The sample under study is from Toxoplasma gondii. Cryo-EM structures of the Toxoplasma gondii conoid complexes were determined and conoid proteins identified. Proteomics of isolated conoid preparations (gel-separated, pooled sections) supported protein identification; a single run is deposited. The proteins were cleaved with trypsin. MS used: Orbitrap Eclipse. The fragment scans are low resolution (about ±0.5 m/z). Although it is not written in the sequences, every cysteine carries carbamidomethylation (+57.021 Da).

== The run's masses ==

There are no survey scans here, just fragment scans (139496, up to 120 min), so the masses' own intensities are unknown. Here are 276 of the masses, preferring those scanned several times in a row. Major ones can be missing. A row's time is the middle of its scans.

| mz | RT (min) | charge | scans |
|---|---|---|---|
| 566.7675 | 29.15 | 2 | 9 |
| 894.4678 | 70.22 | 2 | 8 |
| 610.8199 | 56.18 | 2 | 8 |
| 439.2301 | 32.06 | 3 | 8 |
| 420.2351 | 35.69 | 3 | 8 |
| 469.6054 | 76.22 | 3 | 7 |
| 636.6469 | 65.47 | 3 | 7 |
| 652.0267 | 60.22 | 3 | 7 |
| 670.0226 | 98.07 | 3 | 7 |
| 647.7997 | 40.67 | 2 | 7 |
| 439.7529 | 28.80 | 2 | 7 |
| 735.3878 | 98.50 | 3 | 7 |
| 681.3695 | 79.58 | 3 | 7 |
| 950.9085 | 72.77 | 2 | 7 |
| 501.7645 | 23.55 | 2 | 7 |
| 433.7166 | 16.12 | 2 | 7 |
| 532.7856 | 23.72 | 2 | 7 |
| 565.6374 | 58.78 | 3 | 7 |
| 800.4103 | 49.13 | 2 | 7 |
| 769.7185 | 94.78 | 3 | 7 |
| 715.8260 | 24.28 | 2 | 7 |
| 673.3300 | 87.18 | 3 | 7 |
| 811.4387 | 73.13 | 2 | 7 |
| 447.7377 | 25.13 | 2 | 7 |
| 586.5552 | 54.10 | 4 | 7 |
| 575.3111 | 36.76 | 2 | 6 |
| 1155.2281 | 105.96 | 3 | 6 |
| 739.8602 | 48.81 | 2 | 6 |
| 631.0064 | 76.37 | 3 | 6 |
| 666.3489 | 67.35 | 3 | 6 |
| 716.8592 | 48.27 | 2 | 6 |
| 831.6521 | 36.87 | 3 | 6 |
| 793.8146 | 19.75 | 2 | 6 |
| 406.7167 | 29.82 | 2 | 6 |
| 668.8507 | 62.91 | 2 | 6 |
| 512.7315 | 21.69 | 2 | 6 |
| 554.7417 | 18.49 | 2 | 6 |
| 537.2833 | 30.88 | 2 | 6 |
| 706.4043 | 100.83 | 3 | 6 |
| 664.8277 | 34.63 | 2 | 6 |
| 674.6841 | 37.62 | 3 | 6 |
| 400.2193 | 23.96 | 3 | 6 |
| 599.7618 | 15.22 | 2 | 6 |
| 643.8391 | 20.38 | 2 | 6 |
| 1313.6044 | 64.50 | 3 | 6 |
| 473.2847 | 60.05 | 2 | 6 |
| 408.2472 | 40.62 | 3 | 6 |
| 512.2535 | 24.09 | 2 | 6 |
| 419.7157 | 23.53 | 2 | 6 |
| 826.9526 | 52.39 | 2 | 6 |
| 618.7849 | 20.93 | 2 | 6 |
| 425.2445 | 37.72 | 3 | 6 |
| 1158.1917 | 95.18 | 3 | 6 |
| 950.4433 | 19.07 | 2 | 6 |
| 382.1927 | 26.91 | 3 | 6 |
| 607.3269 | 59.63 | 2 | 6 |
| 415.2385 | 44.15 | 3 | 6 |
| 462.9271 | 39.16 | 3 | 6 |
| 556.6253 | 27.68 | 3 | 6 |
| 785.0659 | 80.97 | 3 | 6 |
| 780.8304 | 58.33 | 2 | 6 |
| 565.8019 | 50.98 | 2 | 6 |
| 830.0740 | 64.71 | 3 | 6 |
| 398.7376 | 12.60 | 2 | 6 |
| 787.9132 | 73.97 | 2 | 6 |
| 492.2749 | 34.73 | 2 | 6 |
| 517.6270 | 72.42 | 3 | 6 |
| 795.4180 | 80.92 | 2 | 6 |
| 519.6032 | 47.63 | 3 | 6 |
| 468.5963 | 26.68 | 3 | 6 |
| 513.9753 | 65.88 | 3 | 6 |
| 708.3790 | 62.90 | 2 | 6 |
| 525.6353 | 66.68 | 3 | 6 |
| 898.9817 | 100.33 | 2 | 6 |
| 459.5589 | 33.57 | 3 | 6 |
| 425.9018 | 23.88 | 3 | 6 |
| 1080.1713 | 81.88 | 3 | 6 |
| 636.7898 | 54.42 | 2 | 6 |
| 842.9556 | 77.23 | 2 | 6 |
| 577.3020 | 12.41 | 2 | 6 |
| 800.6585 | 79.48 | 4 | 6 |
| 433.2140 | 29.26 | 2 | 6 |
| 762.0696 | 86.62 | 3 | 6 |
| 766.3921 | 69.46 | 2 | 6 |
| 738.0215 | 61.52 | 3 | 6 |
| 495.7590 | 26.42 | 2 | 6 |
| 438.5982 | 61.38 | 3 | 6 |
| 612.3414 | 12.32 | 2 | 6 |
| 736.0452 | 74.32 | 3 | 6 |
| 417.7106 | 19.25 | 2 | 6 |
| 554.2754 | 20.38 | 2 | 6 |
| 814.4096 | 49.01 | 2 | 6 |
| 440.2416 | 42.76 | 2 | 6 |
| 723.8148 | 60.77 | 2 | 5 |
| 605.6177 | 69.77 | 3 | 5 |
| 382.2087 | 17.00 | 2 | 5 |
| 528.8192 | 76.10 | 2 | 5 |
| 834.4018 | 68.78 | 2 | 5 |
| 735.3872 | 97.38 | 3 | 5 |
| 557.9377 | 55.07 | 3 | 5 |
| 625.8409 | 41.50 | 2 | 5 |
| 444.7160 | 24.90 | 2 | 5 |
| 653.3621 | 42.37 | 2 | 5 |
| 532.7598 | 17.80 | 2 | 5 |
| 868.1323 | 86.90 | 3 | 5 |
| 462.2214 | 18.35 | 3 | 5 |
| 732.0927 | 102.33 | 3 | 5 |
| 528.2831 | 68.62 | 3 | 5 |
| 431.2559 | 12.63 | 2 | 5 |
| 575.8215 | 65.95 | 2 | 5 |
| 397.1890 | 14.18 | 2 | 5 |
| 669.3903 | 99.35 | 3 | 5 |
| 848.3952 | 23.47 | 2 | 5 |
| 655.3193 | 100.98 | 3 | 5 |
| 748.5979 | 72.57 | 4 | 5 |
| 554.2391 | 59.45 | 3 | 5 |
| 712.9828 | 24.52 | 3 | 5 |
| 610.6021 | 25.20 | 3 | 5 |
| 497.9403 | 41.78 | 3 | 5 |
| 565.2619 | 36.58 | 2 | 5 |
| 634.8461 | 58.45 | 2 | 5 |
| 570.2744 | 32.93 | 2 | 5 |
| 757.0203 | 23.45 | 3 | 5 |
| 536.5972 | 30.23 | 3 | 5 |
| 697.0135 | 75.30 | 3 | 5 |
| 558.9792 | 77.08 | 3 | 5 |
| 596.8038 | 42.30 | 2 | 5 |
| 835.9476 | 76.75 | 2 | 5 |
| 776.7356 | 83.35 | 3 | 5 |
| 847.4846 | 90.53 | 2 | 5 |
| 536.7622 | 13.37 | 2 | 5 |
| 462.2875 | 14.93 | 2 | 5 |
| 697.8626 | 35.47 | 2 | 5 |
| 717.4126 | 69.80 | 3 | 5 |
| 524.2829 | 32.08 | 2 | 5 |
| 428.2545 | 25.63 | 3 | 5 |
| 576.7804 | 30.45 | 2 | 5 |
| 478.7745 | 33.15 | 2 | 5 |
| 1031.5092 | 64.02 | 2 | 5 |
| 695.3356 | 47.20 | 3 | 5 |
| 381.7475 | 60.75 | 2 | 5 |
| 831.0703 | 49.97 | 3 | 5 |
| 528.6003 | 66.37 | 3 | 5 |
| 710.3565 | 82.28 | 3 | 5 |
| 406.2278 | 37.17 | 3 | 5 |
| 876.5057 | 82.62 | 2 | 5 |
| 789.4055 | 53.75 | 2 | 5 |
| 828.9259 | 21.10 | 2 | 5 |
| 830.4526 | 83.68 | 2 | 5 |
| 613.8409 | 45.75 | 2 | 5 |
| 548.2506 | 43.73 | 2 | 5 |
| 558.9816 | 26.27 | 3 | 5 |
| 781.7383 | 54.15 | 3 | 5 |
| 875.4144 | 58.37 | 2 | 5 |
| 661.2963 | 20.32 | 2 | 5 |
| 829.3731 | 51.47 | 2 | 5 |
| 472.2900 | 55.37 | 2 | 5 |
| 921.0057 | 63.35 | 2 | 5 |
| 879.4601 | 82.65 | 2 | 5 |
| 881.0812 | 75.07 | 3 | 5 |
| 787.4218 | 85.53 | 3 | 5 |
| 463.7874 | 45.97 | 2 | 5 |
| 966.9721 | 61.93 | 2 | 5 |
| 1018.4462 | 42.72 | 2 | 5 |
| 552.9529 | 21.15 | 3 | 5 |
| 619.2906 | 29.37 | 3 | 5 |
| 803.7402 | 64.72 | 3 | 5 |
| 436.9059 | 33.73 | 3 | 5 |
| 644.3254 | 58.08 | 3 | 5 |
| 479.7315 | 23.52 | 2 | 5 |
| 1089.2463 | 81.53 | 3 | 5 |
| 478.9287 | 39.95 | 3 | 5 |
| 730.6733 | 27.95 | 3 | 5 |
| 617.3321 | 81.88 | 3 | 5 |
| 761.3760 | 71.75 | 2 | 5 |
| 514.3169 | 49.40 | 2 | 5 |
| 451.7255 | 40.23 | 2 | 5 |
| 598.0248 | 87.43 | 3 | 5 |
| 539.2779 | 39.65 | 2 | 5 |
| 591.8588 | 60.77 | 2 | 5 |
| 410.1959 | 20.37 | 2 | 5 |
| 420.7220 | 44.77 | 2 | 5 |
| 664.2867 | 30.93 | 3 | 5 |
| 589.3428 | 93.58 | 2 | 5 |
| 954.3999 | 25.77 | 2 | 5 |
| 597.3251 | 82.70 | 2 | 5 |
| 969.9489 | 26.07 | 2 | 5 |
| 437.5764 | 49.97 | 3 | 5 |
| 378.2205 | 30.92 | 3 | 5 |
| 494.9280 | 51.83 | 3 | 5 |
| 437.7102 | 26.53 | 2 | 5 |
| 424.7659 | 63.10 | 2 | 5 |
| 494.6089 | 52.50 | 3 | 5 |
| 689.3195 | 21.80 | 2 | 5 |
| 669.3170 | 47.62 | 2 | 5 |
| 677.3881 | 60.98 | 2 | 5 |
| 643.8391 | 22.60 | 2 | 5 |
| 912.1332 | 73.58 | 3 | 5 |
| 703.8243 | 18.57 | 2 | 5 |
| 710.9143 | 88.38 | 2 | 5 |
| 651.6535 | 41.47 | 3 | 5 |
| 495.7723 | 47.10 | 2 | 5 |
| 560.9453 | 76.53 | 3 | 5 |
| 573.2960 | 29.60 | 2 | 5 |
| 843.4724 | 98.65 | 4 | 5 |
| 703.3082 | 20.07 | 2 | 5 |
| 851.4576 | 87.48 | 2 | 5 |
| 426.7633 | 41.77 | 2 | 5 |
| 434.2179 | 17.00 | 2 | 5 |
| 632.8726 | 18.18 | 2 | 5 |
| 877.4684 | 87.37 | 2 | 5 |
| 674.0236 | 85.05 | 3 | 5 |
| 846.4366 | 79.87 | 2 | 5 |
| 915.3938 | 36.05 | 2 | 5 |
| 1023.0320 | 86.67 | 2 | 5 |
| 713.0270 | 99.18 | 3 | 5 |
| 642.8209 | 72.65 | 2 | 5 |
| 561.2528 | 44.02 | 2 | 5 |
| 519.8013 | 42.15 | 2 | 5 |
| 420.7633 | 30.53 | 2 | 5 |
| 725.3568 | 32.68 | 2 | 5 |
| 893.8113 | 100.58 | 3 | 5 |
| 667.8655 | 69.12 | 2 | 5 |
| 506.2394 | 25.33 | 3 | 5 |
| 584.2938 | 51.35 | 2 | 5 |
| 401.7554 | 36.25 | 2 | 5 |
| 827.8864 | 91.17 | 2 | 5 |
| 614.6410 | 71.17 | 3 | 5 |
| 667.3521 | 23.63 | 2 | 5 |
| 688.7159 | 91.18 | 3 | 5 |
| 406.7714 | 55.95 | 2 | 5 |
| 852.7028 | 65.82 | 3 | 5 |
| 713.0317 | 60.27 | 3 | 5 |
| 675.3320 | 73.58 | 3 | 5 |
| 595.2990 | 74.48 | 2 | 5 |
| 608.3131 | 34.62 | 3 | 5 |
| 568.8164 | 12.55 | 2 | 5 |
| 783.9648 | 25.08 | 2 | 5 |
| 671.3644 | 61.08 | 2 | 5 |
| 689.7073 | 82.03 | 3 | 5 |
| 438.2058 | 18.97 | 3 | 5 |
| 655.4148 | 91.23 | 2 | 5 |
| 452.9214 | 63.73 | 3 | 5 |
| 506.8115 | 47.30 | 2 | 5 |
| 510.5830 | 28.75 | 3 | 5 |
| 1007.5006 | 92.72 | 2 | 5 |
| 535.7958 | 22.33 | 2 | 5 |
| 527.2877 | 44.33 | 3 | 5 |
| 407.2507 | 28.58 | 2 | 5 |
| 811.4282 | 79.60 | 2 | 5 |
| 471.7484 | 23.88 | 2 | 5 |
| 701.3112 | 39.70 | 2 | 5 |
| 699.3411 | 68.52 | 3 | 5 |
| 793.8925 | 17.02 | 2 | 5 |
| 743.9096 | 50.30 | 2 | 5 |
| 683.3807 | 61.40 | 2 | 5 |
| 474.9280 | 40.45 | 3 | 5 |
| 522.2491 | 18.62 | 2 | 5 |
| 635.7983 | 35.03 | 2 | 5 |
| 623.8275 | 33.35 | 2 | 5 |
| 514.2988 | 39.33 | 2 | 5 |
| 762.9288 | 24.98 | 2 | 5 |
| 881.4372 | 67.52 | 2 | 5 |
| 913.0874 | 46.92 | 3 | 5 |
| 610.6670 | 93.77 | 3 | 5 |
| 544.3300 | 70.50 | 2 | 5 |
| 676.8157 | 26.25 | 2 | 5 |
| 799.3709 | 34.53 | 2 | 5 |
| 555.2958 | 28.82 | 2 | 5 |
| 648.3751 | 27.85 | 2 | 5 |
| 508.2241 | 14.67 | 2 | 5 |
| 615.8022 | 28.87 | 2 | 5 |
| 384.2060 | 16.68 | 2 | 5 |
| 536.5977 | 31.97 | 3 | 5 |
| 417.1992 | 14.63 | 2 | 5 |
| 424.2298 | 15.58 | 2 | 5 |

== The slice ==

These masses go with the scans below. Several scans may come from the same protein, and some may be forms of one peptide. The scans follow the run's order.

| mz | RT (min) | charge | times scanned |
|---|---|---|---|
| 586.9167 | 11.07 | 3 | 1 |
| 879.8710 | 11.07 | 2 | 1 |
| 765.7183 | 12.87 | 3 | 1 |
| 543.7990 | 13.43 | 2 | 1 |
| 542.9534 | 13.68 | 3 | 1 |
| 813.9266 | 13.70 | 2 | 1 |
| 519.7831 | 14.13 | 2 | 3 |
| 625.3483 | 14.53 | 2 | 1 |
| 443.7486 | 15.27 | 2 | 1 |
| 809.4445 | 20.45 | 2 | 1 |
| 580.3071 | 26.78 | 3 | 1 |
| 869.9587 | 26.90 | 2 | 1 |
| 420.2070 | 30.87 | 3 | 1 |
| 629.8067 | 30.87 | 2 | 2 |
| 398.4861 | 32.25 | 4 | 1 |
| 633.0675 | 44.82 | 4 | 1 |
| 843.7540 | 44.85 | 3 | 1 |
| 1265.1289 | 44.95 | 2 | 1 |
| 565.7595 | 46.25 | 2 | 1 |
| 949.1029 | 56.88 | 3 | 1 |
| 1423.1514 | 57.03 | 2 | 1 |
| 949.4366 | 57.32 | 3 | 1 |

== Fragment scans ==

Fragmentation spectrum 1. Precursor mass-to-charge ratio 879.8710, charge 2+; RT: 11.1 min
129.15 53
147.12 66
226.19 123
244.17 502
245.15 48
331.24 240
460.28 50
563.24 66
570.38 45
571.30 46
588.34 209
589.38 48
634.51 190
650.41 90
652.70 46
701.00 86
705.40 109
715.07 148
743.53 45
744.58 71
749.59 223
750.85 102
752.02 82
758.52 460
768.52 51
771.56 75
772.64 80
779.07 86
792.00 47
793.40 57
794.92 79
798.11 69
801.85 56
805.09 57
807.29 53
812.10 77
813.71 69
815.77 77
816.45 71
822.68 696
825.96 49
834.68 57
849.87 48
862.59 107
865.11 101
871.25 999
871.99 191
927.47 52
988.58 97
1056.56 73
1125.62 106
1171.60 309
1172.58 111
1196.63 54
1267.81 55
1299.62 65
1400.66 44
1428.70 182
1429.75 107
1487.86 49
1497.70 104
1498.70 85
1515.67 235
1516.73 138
Peak identities:
y1-H2O: 129.15
y1: 147.12
y2-H2O: 226.19
y2: 244.17
y3: 331.24
y4: 460.28
b5: 563.24
y5-H2O: 570.38
y5-NH3: 571.30
y5: 588.34
y5+i: 589.38
y11(2+): 634.51
b11(2+): 650.41
b12(2+): 715.07
b13(2+): 758.52
b7: 771.56
y13(2+): 779.07
y14(2+): 822.68
prec-H2O(2+): 871.25
b8: 927.47
y8: 988.58
b9: 1056.56
y9: 1125.62
b10: 1171.60
b10+i: 1172.58
y10: 1196.63
y11: 1267.81
b11: 1299.62
a12: 1400.66
b12: 1428.70
b12+i: 1429.75
b13-H2O: 1497.70
b13-H2O+i: 1498.70
b13: 1515.67
b13+i: 1516.73
Peptide call: DSCEAAHREDQESPK (confidence 99%)
Source protein: Uncharacterized protein (TGRH88_042670, A0A7J6K1T3)

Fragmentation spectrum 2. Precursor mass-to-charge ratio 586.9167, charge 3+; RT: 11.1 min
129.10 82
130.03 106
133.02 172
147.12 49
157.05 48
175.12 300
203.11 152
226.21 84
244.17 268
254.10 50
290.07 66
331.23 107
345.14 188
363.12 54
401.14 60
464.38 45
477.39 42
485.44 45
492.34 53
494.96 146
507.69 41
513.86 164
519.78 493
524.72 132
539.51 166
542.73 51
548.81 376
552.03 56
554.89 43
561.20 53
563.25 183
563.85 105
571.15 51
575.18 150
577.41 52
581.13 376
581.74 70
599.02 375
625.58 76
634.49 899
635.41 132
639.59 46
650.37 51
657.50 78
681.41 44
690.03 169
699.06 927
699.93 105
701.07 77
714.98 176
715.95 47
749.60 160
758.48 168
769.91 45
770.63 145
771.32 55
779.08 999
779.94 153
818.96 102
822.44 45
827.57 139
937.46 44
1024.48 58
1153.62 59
The same neutral mass as scan 1, at another charge and at about the same time. The peaks in common include scan 1's b12(2+), b13(2+), y1, y2, y3, y11(2+), y13(2+) and y14(2+).
Peak identities:
y1-H2O: 129.10
y1-NH3: 130.03
y1: 147.12
a2: 175.12
b2: 203.11
y2-H2O: 226.21
y2: 244.17
y3: 331.23
b3-H2O: 345.14
b3: 363.12
b4: 492.34
y8(2+): 494.96
y13(3+) or b9-H2O(2+): 519.78
y14(3+): 548.81
b5: 563.25
b10-H2O(2+): 577.41
prec-H2O(3+): 581.13
y10(2+): 599.02
y11(2+): 634.49
b11(2+): 650.37
y12-H2O(2+): 690.03
y12(2+): 699.06
b12(2+): 714.98
b13-H2O(2+): 749.60
b13(2+): 758.48
y13-H2O(2+): 769.91
b7: 771.32
y13(2+): 779.08
y14(2+): 822.44
Peptide call: DSCEAAHREDQESPK (confidence 99%)
Source protein: Uncharacterized protein (TGRH88_042670, A0A7J6K1T3)

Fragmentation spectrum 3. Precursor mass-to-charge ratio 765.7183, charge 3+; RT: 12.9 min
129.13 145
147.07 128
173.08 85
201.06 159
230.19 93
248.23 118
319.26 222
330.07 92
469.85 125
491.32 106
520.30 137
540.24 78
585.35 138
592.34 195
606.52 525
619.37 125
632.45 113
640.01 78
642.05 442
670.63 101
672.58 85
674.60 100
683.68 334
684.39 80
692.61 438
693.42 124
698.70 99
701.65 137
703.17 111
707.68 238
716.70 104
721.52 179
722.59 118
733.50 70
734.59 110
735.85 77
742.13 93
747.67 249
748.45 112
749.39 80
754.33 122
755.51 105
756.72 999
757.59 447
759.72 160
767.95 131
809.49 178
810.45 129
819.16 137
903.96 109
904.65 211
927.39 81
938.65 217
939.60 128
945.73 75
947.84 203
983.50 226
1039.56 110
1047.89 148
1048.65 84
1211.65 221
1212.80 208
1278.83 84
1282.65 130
Peak identities:
y1-H2O: 129.13
y1: 147.07
a2: 173.08
b2: 201.06
b3: 330.07
y12(3+): 469.85
y5-NH3: 540.24
y11(2+): 640.01
y20-H2O(3+): 735.85
y13(2+): 754.33
prec-H2O(3+): 759.72
y14(2+): 819.16
y16(2+): 903.96
b17(2+): 927.39
y17-H2O(2+): 938.65
y17(2+): 947.84
y18(2+): 983.50
y19(2+): 1047.89
y11: 1278.83
Peptide call: AEEASGLETKPNKPREDHSAK selected as M+1 (confidence 99%)
Source protein: Uncharacterized protein (TGRH88_042670, A0A7J6K1T3)

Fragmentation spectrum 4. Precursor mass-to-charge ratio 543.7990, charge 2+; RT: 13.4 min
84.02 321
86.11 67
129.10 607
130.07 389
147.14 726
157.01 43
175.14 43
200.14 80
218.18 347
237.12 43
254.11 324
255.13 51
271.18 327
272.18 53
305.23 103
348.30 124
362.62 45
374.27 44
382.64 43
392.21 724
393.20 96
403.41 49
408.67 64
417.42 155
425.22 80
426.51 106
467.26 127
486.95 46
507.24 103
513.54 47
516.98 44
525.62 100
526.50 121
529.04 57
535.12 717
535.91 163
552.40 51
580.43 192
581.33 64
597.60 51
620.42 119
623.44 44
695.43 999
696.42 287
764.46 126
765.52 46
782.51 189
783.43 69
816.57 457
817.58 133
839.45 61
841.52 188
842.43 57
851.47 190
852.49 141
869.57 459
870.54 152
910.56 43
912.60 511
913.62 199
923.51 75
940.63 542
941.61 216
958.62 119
Peak identities:
immonium L/I: 86.11
y1-H2O: 129.10
y1: 147.14
y2-H2O: 200.14
y2: 218.18
y5(2+) or b2-NH3: 254.11
b2: 271.18
y3: 305.23
b6(2+): 348.30
y4-H2O: 374.27
y4: 392.21
y4+i: 393.20
b4: 467.26
y9(2+): 486.95
y5: 507.24
prec-H2O(2+): 535.12
a5: 552.40
b5: 580.43
b5+i: 581.33
y6: 620.42
b6: 695.43
b6+i: 696.42
b7-H2O: 764.46
b7: 782.51
b7+i: 783.43
y8: 816.57
y8+i: 817.58
a8: 841.52
b8-H2O: 851.47
b8: 869.57
b8+i: 870.54
b9-NH3: 923.51
b9: 940.63
b9+i: 941.61
Peptide call: NRPVLDSSAK (confidence 99%)
Source protein: Uncharacterized protein (TGRH88_042670, A0A7J6K1T3)

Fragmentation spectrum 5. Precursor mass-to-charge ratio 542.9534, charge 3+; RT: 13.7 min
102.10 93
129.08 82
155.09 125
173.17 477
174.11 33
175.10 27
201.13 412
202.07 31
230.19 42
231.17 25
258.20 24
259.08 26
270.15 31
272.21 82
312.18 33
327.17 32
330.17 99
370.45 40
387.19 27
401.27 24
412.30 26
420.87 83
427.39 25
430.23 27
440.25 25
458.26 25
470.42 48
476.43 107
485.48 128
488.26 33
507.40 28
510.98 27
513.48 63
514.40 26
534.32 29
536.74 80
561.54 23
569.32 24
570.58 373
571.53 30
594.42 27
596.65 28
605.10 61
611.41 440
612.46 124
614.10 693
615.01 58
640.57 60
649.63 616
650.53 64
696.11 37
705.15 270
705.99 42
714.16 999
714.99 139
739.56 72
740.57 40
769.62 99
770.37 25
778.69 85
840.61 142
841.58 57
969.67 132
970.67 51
Peak identities:
a2: 173.17
b2: 201.13
y2: 272.21
b3-H2O: 312.18
b3: 330.17
b4: 401.27
y7(2+): 420.87
y8-H2O(2+) or y13(3+): 476.43
y8(2+): 485.48
b5: 488.26
y10(2+): 570.58
y5-NH3: 594.42
y5: 611.41
y5+i: 612.46
y11(2+): 614.10
y12(2+): 649.63
y13-H2O(2+): 705.15
y13(2+): 714.16
y6: 739.56
y6+i: 740.57
y14-H2O(2+): 769.62
y14(2+): 778.69
y7: 840.61
y7+i: 841.58
y8: 969.67
y8+i: 970.67
Peptide call: AEEASGLETKPNKPR (confidence 99%)
Source protein: Uncharacterized protein (TGRH88_042670, A0A7J6K1T3)

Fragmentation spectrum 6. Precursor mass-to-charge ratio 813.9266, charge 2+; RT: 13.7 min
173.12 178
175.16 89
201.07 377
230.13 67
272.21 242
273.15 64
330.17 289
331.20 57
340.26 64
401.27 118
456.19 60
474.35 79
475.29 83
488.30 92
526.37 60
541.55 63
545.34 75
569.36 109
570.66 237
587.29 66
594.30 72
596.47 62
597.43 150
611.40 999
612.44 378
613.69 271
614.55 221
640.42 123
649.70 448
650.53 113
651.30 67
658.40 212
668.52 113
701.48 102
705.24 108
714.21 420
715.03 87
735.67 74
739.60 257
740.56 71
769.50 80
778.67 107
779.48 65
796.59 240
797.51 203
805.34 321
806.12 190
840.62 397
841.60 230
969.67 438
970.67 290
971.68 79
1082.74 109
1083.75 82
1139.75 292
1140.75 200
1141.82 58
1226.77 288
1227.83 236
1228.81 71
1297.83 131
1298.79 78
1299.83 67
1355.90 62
Same neutral mass as scan 5, at another charge and at about the same time. Shared peaks include that scan's y5, y6, y7, y8, y10(2+), y12(2+), y13(2+) and y14(2+).
Peak identities:
a2: 173.12
y1: 175.16
b2: 201.07
y2: 272.21
b3: 330.17
b4: 401.27
b5: 488.30
b6: 545.34
y10(2+): 570.66
y5: 611.40
y5+i: 612.44
b7-H2O: 640.42
y12(2+): 649.70
b7: 658.40
y13(2+): 714.21
y6: 739.60
y6+i: 740.56
b8-H2O or y14-H2O(2+): 769.50
y14(2+): 778.67
prec-H2O(2+): 805.34
y7: 840.62
y7+i: 841.60
y8: 969.67
y8+i: 970.67
y9: 1082.74
y9+i: 1083.75
y10: 1139.75
y10+i: 1140.75
y11: 1226.77
y11+i: 1227.83
y12: 1297.83
y12+i: 1298.79
b13: 1355.90
Peptide call: AEEASGLETKPNKPR (confidence 99%)
Source protein: Uncharacterized protein (TGRH88_042670, A0A7J6K1T3)

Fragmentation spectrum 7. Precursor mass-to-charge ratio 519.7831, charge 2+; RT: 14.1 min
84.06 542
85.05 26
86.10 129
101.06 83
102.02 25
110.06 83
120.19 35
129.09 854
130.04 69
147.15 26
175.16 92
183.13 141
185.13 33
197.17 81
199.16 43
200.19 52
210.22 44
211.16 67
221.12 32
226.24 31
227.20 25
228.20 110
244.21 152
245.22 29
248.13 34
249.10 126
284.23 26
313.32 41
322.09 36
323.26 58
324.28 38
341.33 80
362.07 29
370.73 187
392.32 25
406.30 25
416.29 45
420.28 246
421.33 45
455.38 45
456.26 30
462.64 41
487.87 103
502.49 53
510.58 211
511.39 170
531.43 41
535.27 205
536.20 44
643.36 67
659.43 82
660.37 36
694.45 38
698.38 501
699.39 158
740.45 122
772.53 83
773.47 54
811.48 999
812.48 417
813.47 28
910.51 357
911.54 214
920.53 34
Peak identities:
immonium L/I: 86.10
a1: 101.06
y1: 175.16
a2: 200.19
b2-H2O: 210.22
b2-NH3: 211.16
b2: 228.20
y2-H2O: 244.21
a3: 313.32
b3-H2O: 323.26
b3: 341.33
y7(2+): 406.30
y4: 420.28
y4+i: 421.33
y5: 535.27
y5+i: 536.20
y6: 698.38
y6+i: 699.39
y7: 811.48
y7+i: 812.48
y8: 910.51
y8+i: 911.54
Peptide call: KVIYDASSR (confidence 99%)
Source protein: Uncharacterized protein (TGRH88_042670, A0A7J6K1T3)

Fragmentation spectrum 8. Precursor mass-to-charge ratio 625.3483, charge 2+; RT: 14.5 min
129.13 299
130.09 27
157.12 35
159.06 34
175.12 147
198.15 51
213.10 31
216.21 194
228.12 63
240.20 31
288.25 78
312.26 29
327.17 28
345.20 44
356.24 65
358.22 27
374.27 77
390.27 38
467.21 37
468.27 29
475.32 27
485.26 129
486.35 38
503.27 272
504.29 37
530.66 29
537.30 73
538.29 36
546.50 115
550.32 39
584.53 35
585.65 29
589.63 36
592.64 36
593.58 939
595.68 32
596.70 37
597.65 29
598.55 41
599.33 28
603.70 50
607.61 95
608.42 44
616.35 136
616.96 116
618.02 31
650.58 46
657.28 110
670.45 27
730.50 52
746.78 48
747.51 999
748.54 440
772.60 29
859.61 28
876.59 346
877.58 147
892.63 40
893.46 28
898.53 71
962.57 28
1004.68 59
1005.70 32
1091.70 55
Peak identities:
y1-H2O: 157.12
b2: 159.06
y1: 175.12
b3-H2O: 228.12
b4-H2O: 356.24
b4: 374.27
y3: 390.27
a5: 475.32
b5-H2O: 485.26
b5: 503.27
b5+i: 504.29
y4: 537.30
y9(2+): 546.50
prec-H2O(2+): 616.35
y5: 650.58
y6-NH3: 730.50
y6: 747.51
y6+i: 748.54
y7-NH3: 859.61
y7: 876.59
y7+i: 877.58
y8: 1004.68
y8+i: 1005.70
y9: 1091.70
Peptide call: GTSKEPLFSKR (confidence 99%)
Source protein: Uncharacterized protein (TGRH88_042670, A0A7J6K1T3)

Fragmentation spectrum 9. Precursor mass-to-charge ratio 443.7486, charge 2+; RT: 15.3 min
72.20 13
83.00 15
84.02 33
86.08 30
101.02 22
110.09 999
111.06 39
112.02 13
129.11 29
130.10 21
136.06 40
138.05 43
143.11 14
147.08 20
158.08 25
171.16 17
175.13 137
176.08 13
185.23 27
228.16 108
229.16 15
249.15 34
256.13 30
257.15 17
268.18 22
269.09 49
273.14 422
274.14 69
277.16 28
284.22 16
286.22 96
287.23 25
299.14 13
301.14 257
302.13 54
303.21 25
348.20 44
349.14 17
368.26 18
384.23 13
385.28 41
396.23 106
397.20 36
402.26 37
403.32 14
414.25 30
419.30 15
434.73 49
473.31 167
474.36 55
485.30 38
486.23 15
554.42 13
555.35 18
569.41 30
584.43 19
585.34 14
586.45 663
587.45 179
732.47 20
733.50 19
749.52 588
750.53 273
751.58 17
Peak identities:
immonium L/I: 86.08
immonium Y: 136.06
y1-NH3: 158.08
y1: 175.13
a2: 273.14
y2-NH3: 286.22
b2: 301.14
y2: 303.21
y3-NH3: 385.28
b3-H2O: 396.23
y3: 402.26
y3+i: 403.32
b3: 414.25
prec-H2O(2+): 434.73
y4: 473.31
y4+i: 474.36
b4: 485.30
b4+i: 486.23
y5-NH3: 569.41
y5: 586.45
y5+i: 587.45
y6-NH3: 732.47
y6: 749.52
y6+i: 750.53
Peptide call: HYLAVQR (confidence 99%)
Source protein: Uncharacterized protein (TGRH88_042670, A0A7J6K1T3)

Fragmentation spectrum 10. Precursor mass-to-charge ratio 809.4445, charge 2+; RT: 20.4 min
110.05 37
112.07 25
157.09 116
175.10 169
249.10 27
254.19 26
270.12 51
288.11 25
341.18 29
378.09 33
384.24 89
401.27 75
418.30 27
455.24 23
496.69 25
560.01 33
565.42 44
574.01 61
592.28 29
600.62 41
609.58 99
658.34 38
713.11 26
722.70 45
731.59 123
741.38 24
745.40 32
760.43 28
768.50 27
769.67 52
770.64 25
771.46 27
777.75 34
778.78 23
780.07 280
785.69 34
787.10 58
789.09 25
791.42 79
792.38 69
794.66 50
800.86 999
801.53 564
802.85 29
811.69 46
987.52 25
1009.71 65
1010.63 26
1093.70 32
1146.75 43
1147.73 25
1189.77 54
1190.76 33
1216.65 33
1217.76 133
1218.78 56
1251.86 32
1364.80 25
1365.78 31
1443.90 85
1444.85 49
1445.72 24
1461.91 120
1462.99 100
Peak identities:
immonium H: 110.05
y1-H2O: 157.09
y1: 175.10
b2: 254.19
y3-NH3: 384.24
y3: 401.27
b6-NH3: 565.42
b12(2+) or y5: 609.58
y14(2+): 731.59
b8: 768.50
prec-H2O(2+): 800.86
b10: 1009.71
b10+i: 1010.63
y10: 1093.70
a12: 1189.77
b12: 1217.76
b12+i: 1218.78
y12: 1251.86
y13: 1364.80
b14: 1443.90
y14: 1461.91
y14+i: 1462.99
Peptide call: RPLSAGVSIQHAPER (confidence 99%)
Source protein: Uncharacterized protein (TGRH88_042670, A0A7J6K1T3)

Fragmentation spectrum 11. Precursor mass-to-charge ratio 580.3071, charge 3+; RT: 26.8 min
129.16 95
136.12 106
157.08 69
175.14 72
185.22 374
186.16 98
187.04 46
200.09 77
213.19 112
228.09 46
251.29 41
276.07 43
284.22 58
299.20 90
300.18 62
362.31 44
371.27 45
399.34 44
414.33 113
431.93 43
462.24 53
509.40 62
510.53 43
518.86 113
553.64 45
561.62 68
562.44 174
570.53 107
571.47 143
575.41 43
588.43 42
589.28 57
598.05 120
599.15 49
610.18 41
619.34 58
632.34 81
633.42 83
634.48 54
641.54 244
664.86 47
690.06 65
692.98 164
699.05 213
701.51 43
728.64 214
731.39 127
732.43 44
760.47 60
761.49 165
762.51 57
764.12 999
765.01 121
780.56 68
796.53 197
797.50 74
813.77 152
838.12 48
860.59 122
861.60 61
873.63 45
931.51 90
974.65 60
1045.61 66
Peak identities:
y1: 175.14
a2: 185.22
b2: 213.19
b3: 284.22
y3-H2O: 299.20
y4: 414.33
y6: 570.53
y12-H2O(2+): 633.42
y13(2+): 692.98
y14(2+): 728.64
y15(2+): 764.12
y8: 796.53
y8+i: 797.50
y16(2+): 813.77
Peptide call: LVAATSREDPEGVPAAR (confidence 99%)
Source protein: Uncharacterized protein (TGRH88_042670, A0A7J6K1T3)

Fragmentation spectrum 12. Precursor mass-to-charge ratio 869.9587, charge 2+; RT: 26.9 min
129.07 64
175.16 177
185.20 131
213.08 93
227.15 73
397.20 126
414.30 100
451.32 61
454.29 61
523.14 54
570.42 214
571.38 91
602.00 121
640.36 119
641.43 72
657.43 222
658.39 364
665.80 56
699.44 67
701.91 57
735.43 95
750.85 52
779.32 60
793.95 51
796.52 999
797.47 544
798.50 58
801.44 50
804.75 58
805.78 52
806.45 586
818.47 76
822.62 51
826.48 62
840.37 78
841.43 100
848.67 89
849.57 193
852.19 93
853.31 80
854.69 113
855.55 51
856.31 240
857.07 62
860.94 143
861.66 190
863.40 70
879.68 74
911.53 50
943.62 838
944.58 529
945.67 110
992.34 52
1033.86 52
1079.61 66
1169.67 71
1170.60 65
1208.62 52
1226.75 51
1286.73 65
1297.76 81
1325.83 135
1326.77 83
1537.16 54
The same neutral mass as scan 11, in a different charge state and at about the same time. Recurring here: scan 11's b2, y1, y4, y6 and y8.
Peak identities:
y1: 175.16
a2: 185.20
b2: 213.08
y4-NH3: 397.20
y4: 414.30
y6: 570.42
y6+i: 571.38
y8: 796.52
y8+i: 797.47
prec-H2O(2+): 860.94
y9: 911.53
b9: 943.62
b9+i: 944.58
b11: 1169.67
b11+i: 1170.60
b12-H2O: 1208.62
b12: 1226.75
a13: 1297.76
b13: 1325.83
b13+i: 1326.77
Peptide call: LVAATSREDPEGVPAAR (confidence 99%)
Source protein: Uncharacterized protein (TGRH88_042670, A0A7J6K1T3)

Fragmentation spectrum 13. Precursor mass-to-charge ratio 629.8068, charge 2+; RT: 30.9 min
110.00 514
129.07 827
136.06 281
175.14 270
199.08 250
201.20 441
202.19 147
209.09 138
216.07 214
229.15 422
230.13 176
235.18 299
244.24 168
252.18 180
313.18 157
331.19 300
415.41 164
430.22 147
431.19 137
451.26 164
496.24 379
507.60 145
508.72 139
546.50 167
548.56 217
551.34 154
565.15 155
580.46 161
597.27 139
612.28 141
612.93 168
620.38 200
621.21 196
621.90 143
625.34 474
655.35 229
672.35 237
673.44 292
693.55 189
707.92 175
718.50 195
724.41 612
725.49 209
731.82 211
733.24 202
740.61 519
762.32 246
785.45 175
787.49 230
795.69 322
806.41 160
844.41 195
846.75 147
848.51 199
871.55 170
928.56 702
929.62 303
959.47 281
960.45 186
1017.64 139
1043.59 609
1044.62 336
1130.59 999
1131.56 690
Peak identities:
y1: 175.14
b2-NH3: 199.08
b2: 216.07
b3-H2O: 313.18
b3: 331.19
y4: 496.24
y5: 625.34
y6: 724.41
y6+i: 725.49
y7: 871.55
y8: 928.56
y8+i: 929.62
y9: 1043.59
y9+i: 1044.62
y10: 1130.59
y10+i: 1131.56
Peptide call: KSDGFVESFSR (confidence 99%)
Source protein: Uncharacterized protein (TGRH88_042670, A0A7J6K1T3)

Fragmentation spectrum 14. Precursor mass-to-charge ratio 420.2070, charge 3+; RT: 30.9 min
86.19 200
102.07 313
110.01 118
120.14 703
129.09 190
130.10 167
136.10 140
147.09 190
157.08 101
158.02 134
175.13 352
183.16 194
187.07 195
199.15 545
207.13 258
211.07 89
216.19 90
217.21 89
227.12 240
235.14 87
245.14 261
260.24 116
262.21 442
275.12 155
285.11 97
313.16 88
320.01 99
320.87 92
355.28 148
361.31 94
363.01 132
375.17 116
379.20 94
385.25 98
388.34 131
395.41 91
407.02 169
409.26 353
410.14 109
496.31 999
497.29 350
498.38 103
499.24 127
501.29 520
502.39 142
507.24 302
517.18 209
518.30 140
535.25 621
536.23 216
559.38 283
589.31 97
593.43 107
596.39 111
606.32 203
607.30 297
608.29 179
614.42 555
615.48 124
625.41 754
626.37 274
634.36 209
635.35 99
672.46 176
Same neutral mass as scan 13, at another charge and at about the same time. Recurring here: scan 13's b2, y1, y4 and y5.
Peak identities:
immonium F: 120.14
y1: 175.13
b2-NH3: 199.15
b2: 216.19
y2-NH3: 245.14
y2: 262.21
y5(2+) or b3-H2O: 313.16
y6(2+): 363.01
y3: 409.26
y3+i: 410.14
y4: 496.31
y4+i: 497.29
b9(2+): 499.24
b5: 535.25
b5+i: 536.23
y5: 625.41
y5+i: 626.37
b6: 634.36
b6+i: 635.35
Peptide call: KSDGFVESFSR (confidence 99%)
Source protein: Uncharacterized protein (TGRH88_042670, A0A7J6K1T3)

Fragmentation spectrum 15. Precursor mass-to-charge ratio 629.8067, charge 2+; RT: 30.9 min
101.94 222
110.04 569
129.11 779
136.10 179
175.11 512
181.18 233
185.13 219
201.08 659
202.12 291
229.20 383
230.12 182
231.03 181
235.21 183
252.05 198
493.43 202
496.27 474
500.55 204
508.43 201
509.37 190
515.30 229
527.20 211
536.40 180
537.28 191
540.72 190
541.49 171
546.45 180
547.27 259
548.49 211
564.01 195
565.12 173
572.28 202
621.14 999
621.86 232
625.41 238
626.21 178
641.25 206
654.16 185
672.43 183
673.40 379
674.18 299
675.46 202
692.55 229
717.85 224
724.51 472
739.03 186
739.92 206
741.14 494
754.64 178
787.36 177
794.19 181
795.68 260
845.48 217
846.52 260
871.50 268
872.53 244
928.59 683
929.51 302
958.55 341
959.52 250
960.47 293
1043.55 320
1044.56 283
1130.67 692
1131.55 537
The same precursor as scan 13 and at about the same time. Shared peaks include scan 13's y1, y4, y5, y6, y7, y8, y9 and y10.
Peak identities:
y1: 175.11
y4: 496.27
prec-H2O(2+): 621.14
y5: 625.41
y6: 724.51
y7: 871.50
y8: 928.59
y8+i: 929.51
y9: 1043.55
y10: 1130.67
y10+i: 1131.55
Peptide call: KSDGFVESFSR (confidence 99%)
Source protein: Uncharacterized protein (TGRH88_042670, A0A7J6K1T3)

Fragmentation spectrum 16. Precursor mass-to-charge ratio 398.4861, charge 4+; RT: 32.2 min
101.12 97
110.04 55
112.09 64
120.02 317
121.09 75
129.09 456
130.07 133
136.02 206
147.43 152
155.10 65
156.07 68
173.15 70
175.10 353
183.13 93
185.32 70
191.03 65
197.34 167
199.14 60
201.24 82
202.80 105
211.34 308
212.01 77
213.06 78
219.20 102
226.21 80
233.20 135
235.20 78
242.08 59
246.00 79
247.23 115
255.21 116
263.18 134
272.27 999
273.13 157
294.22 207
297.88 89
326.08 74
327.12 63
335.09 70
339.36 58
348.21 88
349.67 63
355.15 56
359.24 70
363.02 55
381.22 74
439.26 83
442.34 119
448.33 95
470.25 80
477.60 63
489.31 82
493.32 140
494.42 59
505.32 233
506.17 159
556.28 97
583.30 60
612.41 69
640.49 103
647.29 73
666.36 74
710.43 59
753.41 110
Peak identities:
immonium H: 110.04
immonium F: 120.02
a1: 129.09
y1: 175.10
b4(2+): 247.23
y2-NH3: 255.21
y2: 272.27
b2: 294.22
b4: 493.32
b4+i: 494.42
b5 or y11-H2O(2+): 640.49
y6: 710.43
b6: 753.41
Peptide call: RHQAFLKPLIDPR (confidence 85%)
Source protein: Uncharacterized protein (TGRH88_042670, A0A7J6K1T3)

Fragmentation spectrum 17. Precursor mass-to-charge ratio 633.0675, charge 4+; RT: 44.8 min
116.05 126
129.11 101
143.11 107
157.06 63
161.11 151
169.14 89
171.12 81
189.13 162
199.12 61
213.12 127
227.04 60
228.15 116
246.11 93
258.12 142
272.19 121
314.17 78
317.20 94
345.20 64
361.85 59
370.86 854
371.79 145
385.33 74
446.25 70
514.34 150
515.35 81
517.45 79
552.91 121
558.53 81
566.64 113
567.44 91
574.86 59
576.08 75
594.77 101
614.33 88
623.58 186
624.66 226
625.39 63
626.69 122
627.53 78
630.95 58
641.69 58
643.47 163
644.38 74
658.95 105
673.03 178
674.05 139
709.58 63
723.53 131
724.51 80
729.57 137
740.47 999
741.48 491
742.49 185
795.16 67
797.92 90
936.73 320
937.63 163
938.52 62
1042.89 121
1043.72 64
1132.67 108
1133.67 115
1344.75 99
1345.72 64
Peak identities:
a2: 161.11
b2-H2O: 171.12
b2: 189.13
b3-H2O: 228.15
b3: 246.11
y2: 272.19
a4: 317.20
b4: 345.20
y6(2+): 370.86
y3: 385.33
b5: 446.25
y4: 514.34
y5-H2O: 625.39
y5: 643.47
y5+i: 644.38
b19(3+): 673.03
y6: 740.47
y6+i: 741.48
y13(2+): 795.16
y16(2+): 936.73
y18(2+): 1042.89
y20-H2O(2+): 1133.67
Peptide call: STGVTPDPSVHKEEEPVPEELPR (confidence 99%)
Source protein: Uncharacterized protein (TGRH88_042670, A0A7J6K1T3)

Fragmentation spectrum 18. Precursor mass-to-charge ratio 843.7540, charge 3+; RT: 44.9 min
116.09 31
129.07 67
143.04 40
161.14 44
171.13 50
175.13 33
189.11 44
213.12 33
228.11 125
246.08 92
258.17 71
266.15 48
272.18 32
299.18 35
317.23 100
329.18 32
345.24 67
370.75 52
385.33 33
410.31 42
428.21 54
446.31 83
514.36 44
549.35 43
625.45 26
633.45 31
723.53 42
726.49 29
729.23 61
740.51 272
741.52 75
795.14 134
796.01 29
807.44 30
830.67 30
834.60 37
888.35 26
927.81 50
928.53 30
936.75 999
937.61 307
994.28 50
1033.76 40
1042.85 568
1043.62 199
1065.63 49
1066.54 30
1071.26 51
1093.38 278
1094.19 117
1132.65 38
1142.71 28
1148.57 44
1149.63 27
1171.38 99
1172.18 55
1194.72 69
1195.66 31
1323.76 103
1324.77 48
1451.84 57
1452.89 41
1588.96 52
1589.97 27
The same neutral mass as scan 17, at another charge and at about the same time. The peaks in common include that scan's b3, b4, b5, y3, y4, y6, y13(2+) and y18(2+).
Peak identities:
a2: 161.14
b2-H2O: 171.13
y1: 175.13
b2: 189.11
b3-H2O: 228.11
b3: 246.08
a4: 317.23
b4: 345.24
y3: 385.33
b5: 446.31
y4: 514.36
y5-H2O: 625.45
y12(2+): 726.49
y6: 740.51
y6+i: 741.52
y13(2+): 795.14
y15(2+): 888.35
y16(2+) or y8: 936.75
y17(2+): 994.28
y18-H2O(2+): 1033.76
y18(2+): 1042.85
y9: 1065.63
y9+i: 1066.54
y19(2+): 1093.38
y20(2+): 1142.71
y21(2+): 1171.38
y10: 1194.72
y10+i: 1195.66
y11: 1323.76
y11+i: 1324.77
y12: 1451.84
y12+i: 1452.89
y13: 1588.96
y13+i: 1589.97
Peptide call: STGVTPDPSVHKEEEPVPEELPR (confidence 99%)
Source protein: Uncharacterized protein (TGRH88_042670, A0A7J6K1T3)

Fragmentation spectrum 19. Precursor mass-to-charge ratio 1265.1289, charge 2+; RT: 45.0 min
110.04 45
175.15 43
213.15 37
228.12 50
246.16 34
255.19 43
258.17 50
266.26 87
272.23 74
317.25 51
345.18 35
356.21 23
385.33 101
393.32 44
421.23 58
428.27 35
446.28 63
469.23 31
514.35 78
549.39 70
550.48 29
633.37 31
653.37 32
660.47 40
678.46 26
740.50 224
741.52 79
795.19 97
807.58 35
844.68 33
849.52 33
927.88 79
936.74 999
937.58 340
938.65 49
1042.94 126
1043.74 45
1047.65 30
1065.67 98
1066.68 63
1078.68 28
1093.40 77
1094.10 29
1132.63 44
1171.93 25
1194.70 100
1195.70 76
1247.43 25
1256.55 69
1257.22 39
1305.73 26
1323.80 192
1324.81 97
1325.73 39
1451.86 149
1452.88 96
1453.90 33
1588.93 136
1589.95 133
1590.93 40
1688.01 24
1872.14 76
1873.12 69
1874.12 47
The same neutral mass as scan 17, in a different charge state and at about the same time. The peaks in common include scan 17's b4, b5, y2, y3, y4, y6, y13(2+) and y18(2+).
Peak identities:
immonium H: 110.04
y1: 175.15
b3-H2O: 228.12
b3: 246.16
y2-NH3: 255.19
y2: 272.23
a4: 317.25
b4: 345.18
y3: 385.33
b5-H2O: 428.27
b5: 446.28
y4: 514.35
y6: 740.50
y6+i: 741.52
y13(2+): 795.19
y14(2+): 844.68
y8 or y16(2+): 936.74
y18(2+): 1042.94
y9-H2O: 1047.65
y9: 1065.67
y9+i: 1066.68
b11: 1078.68
y10: 1194.70
y10+i: 1195.70
y11-H2O: 1305.73
y11: 1323.80
y11+i: 1324.81
y12: 1451.86
y12+i: 1452.88
y13: 1588.93
y13+i: 1589.95
y14: 1688.01
y16: 1872.14
y16+i: 1873.12
Peptide call: STGVTPDPSVHKEEEPVPEELPR (confidence 99%)
Source protein: Uncharacterized protein (TGRH88_042670, A0A7J6K1T3)

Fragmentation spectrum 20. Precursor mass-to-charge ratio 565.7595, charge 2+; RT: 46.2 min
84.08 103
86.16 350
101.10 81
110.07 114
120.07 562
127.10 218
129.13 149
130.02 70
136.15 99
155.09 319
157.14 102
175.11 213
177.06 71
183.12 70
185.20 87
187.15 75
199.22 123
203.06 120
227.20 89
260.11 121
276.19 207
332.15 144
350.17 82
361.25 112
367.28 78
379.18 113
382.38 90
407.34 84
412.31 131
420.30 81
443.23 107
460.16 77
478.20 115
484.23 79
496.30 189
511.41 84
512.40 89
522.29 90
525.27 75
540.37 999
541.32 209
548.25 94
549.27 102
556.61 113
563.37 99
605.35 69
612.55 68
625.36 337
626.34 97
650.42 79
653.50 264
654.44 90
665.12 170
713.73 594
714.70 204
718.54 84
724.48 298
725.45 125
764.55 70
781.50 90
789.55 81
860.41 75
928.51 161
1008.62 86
Against scan 15, the neutral mass is about 128.09 Da lighter. The peaks in common include scan 15's y4, y5, y6 and y8.
Peak identities:
immonium F: 120.07
y1-H2O: 157.14
y1 or a2: 175.11
b2: 203.06
b3: 260.11
a4: 379.18
b4: 407.34
y4: 496.30
y9(2+): 522.29
y5: 625.36
y5+i: 626.34
y6: 724.48
y6+i: 725.45
y8: 928.51
Peptide call: SDGFVESFSR (confidence 99%)
Source protein: Uncharacterized protein (TGRH88_042670, A0A7J6K1T3)

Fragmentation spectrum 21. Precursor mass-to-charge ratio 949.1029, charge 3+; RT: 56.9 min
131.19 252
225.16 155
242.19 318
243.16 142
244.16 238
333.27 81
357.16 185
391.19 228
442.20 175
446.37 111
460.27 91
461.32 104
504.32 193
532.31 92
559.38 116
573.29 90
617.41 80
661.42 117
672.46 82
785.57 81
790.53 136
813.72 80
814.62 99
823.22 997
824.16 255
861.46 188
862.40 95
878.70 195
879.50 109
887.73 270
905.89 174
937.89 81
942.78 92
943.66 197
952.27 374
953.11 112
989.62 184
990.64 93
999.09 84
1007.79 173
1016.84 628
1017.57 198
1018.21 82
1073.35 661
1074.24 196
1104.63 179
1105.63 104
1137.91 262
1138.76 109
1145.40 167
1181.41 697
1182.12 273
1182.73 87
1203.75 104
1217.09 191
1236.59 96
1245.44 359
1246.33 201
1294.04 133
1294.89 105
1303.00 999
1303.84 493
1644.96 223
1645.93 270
Peak identities:
b2-NH3: 225.16
b2: 242.19
b3: 357.16
y5: 461.32
y6: 532.31
y7: 661.42
y8: 790.53
b8: 814.62
y16(2+): 823.22
y9: 861.46
y9+i: 862.40
y17-H2O(2+): 878.70
y17(2+): 887.73
y18(2+): 952.27
y10: 989.62
y10+i: 990.64
y19-H2O(2+): 1007.79
y19(2+): 1016.84
y20(2+): 1073.35
y11: 1104.63
y11+i: 1105.63
y21(2+): 1137.91
y22(2+): 1181.41
y12: 1203.75
y24(2+): 1245.44
y25(2+): 1303.00
y16: 1644.96
y16+i: 1645.93
Peptide call: LQDGASEIEEEPSEQVDKAEEATAGGR (confidence 99%)
Source protein: Uncharacterized protein (TGRH88_042670, A0A7J6K1T3)

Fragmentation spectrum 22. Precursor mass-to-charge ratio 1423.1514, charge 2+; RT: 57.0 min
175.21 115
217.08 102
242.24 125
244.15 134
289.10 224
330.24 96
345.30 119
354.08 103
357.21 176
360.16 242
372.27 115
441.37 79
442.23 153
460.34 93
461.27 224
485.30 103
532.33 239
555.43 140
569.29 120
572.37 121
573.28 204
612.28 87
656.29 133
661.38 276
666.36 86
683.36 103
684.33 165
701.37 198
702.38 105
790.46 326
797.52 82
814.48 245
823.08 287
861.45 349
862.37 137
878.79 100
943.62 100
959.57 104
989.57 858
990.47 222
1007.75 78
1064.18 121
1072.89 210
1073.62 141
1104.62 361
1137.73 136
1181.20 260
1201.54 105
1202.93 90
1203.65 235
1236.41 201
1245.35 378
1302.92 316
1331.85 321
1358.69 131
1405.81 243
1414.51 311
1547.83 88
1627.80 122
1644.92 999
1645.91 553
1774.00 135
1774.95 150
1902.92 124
The same neutral mass as scan 21, in a different charge state and at about the same time. Shared peaks include that scan's y11, y12, y16, y16(2+), y21(2+), y22(2+), y24(2+) and y25(2+).
Peak identities:
y1: 175.21
b2: 242.24
y3: 289.10
b3: 357.21
y4: 360.16
y5: 461.27
b5: 485.30
y6: 532.33
b6-NH3: 555.43
b6: 572.37
y7: 661.38
y13(2+): 666.36
b7-H2O: 683.36
b7-NH3: 684.33
b7: 701.37
b7+i: 702.38
y8: 790.46
b8-NH3: 797.52
b8: 814.48
y16(2+): 823.08
y9: 861.45
y9+i: 862.37
b9: 943.62
y10: 989.57
y10+i: 990.47
y19-H2O(2+): 1007.75
y20-H2O(2+): 1064.18
y11: 1104.62
y21(2+): 1137.73
y22(2+): 1181.20
b11: 1201.54
y12: 1203.65
y24(2+): 1245.35
y25(2+): 1302.92
y13: 1331.85
prec-H2O(2+): 1414.51
y15: 1547.83
y16-NH3: 1627.80
y16: 1644.92
y16+i: 1645.91
y17: 1774.00
y17+i: 1774.95
y18: 1902.92
Peptide call: LQDGASEIEEEPSEQVDKAEEATAGGR (confidence 99%)
Source protein: Uncharacterized protein (TGRH88_042670, A0A7J6K1T3)

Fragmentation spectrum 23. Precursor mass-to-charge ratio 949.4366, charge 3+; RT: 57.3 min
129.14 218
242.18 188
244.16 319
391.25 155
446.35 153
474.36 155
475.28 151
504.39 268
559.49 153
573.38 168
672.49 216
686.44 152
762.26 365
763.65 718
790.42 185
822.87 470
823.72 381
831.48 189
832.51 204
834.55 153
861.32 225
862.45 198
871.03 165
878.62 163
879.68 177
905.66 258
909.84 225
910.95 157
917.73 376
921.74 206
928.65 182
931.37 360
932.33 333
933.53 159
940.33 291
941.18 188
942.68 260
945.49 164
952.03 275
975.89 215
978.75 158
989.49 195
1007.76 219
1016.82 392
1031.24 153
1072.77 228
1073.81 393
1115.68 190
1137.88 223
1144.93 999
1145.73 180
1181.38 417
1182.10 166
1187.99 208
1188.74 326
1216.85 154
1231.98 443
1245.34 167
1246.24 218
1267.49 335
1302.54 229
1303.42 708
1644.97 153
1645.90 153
Peak identities:
b2: 242.18
y8: 790.42
y16(2+): 822.87
y9: 861.32
y17-H2O(2+): 878.62
y18(2+): 952.03
y10: 989.49
y19(2+): 1016.82
y21(2+): 1137.88
y22(2+): 1181.38
y23(2+): 1216.85
y24(2+): 1245.34
y25(2+): 1302.54
y16: 1644.97
y16+i: 1645.90
Peptide call: LQDGASEIEEEPSEQVDKAEEATAGGR selected as M+1 (confidence 85%)
Source protein: Uncharacterized protein (TGRH88_042670, A0A7J6K1T3)

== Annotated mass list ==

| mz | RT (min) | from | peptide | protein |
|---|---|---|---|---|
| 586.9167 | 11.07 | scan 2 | DSCEAAHREDQESPK | Uncharacterized protein (A0A7J6K1T3) |
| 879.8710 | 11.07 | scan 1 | DSCEAAHREDQESPK | Uncharacterized protein (A0A7J6K1T3) |
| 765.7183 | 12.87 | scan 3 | AEEASGLETKPNKPREDHSAK selected as M+1 | Uncharacterized protein (A0A7J6K1T3) |
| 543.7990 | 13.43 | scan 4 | NRPVLDSSAK | Uncharacterized protein (A0A7J6K1T3) |
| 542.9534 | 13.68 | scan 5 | AEEASGLETKPNKPR | Uncharacterized protein (A0A7J6K1T3) |
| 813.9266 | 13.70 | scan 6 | AEEASGLETKPNKPR | Uncharacterized protein (A0A7J6K1T3) |
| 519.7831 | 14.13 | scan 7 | KVIYDASSR | Uncharacterized protein (A0A7J6K1T3) |
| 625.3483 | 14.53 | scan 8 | GTSKEPLFSKR | Uncharacterized protein (A0A7J6K1T3) |
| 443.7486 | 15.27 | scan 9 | HYLAVQR | Uncharacterized protein (A0A7J6K1T3) |
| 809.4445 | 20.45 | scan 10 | RPLSAGVSIQHAPER | Uncharacterized protein (A0A7J6K1T3) |
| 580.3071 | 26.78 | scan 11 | LVAATSREDPEGVPAAR | Uncharacterized protein (A0A7J6K1T3) |
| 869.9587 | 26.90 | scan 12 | LVAATSREDPEGVPAAR | Uncharacterized protein (A0A7J6K1T3) |
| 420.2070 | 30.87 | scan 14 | KSDGFVESFSR | Uncharacterized protein (A0A7J6K1T3) |
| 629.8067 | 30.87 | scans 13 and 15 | KSDGFVESFSR | Uncharacterized protein (A0A7J6K1T3) |
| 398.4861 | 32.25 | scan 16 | RHQAFLKPLIDPR | Uncharacterized protein (A0A7J6K1T3) |
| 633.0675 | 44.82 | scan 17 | STGVTPDPSVHKEEEPVPEELPR | Uncharacterized protein (A0A7J6K1T3) |
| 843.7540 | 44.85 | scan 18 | STGVTPDPSVHKEEEPVPEELPR | Uncharacterized protein (A0A7J6K1T3) |
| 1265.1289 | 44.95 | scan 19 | STGVTPDPSVHKEEEPVPEELPR | Uncharacterized protein (A0A7J6K1T3) |
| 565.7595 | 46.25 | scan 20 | SDGFVESFSR | Uncharacterized protein (A0A7J6K1T3) |
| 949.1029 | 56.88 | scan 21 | LQDGASEIEEEPSEQVDKAEEATAGGR | Uncharacterized protein (A0A7J6K1T3) |
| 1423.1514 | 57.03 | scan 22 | LQDGASEIEEEPSEQVDKAEEATAGGR | Uncharacterized protein (A0A7J6K1T3) |
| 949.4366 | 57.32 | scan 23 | LQDGASEIEEEPSEQVDKAEEATAGGR selected as M+1 | Uncharacterized protein (A0A7J6K1T3) |

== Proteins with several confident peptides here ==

- Scans 1, 2, 3, 4, 5, 6, 7, 8, 9, 10, 11, 12, 13, 14, 15, 16, 17, 18, 19, 20, 21, 22 and 23: 14 peptides of Uncharacterized protein (TGRH88_042670, A0A7J6K1T3). These scans cover residues 19-46, 143-157, 190-213, 253-262, 353-409, 427-447 and 488-510 of its 2191 residues.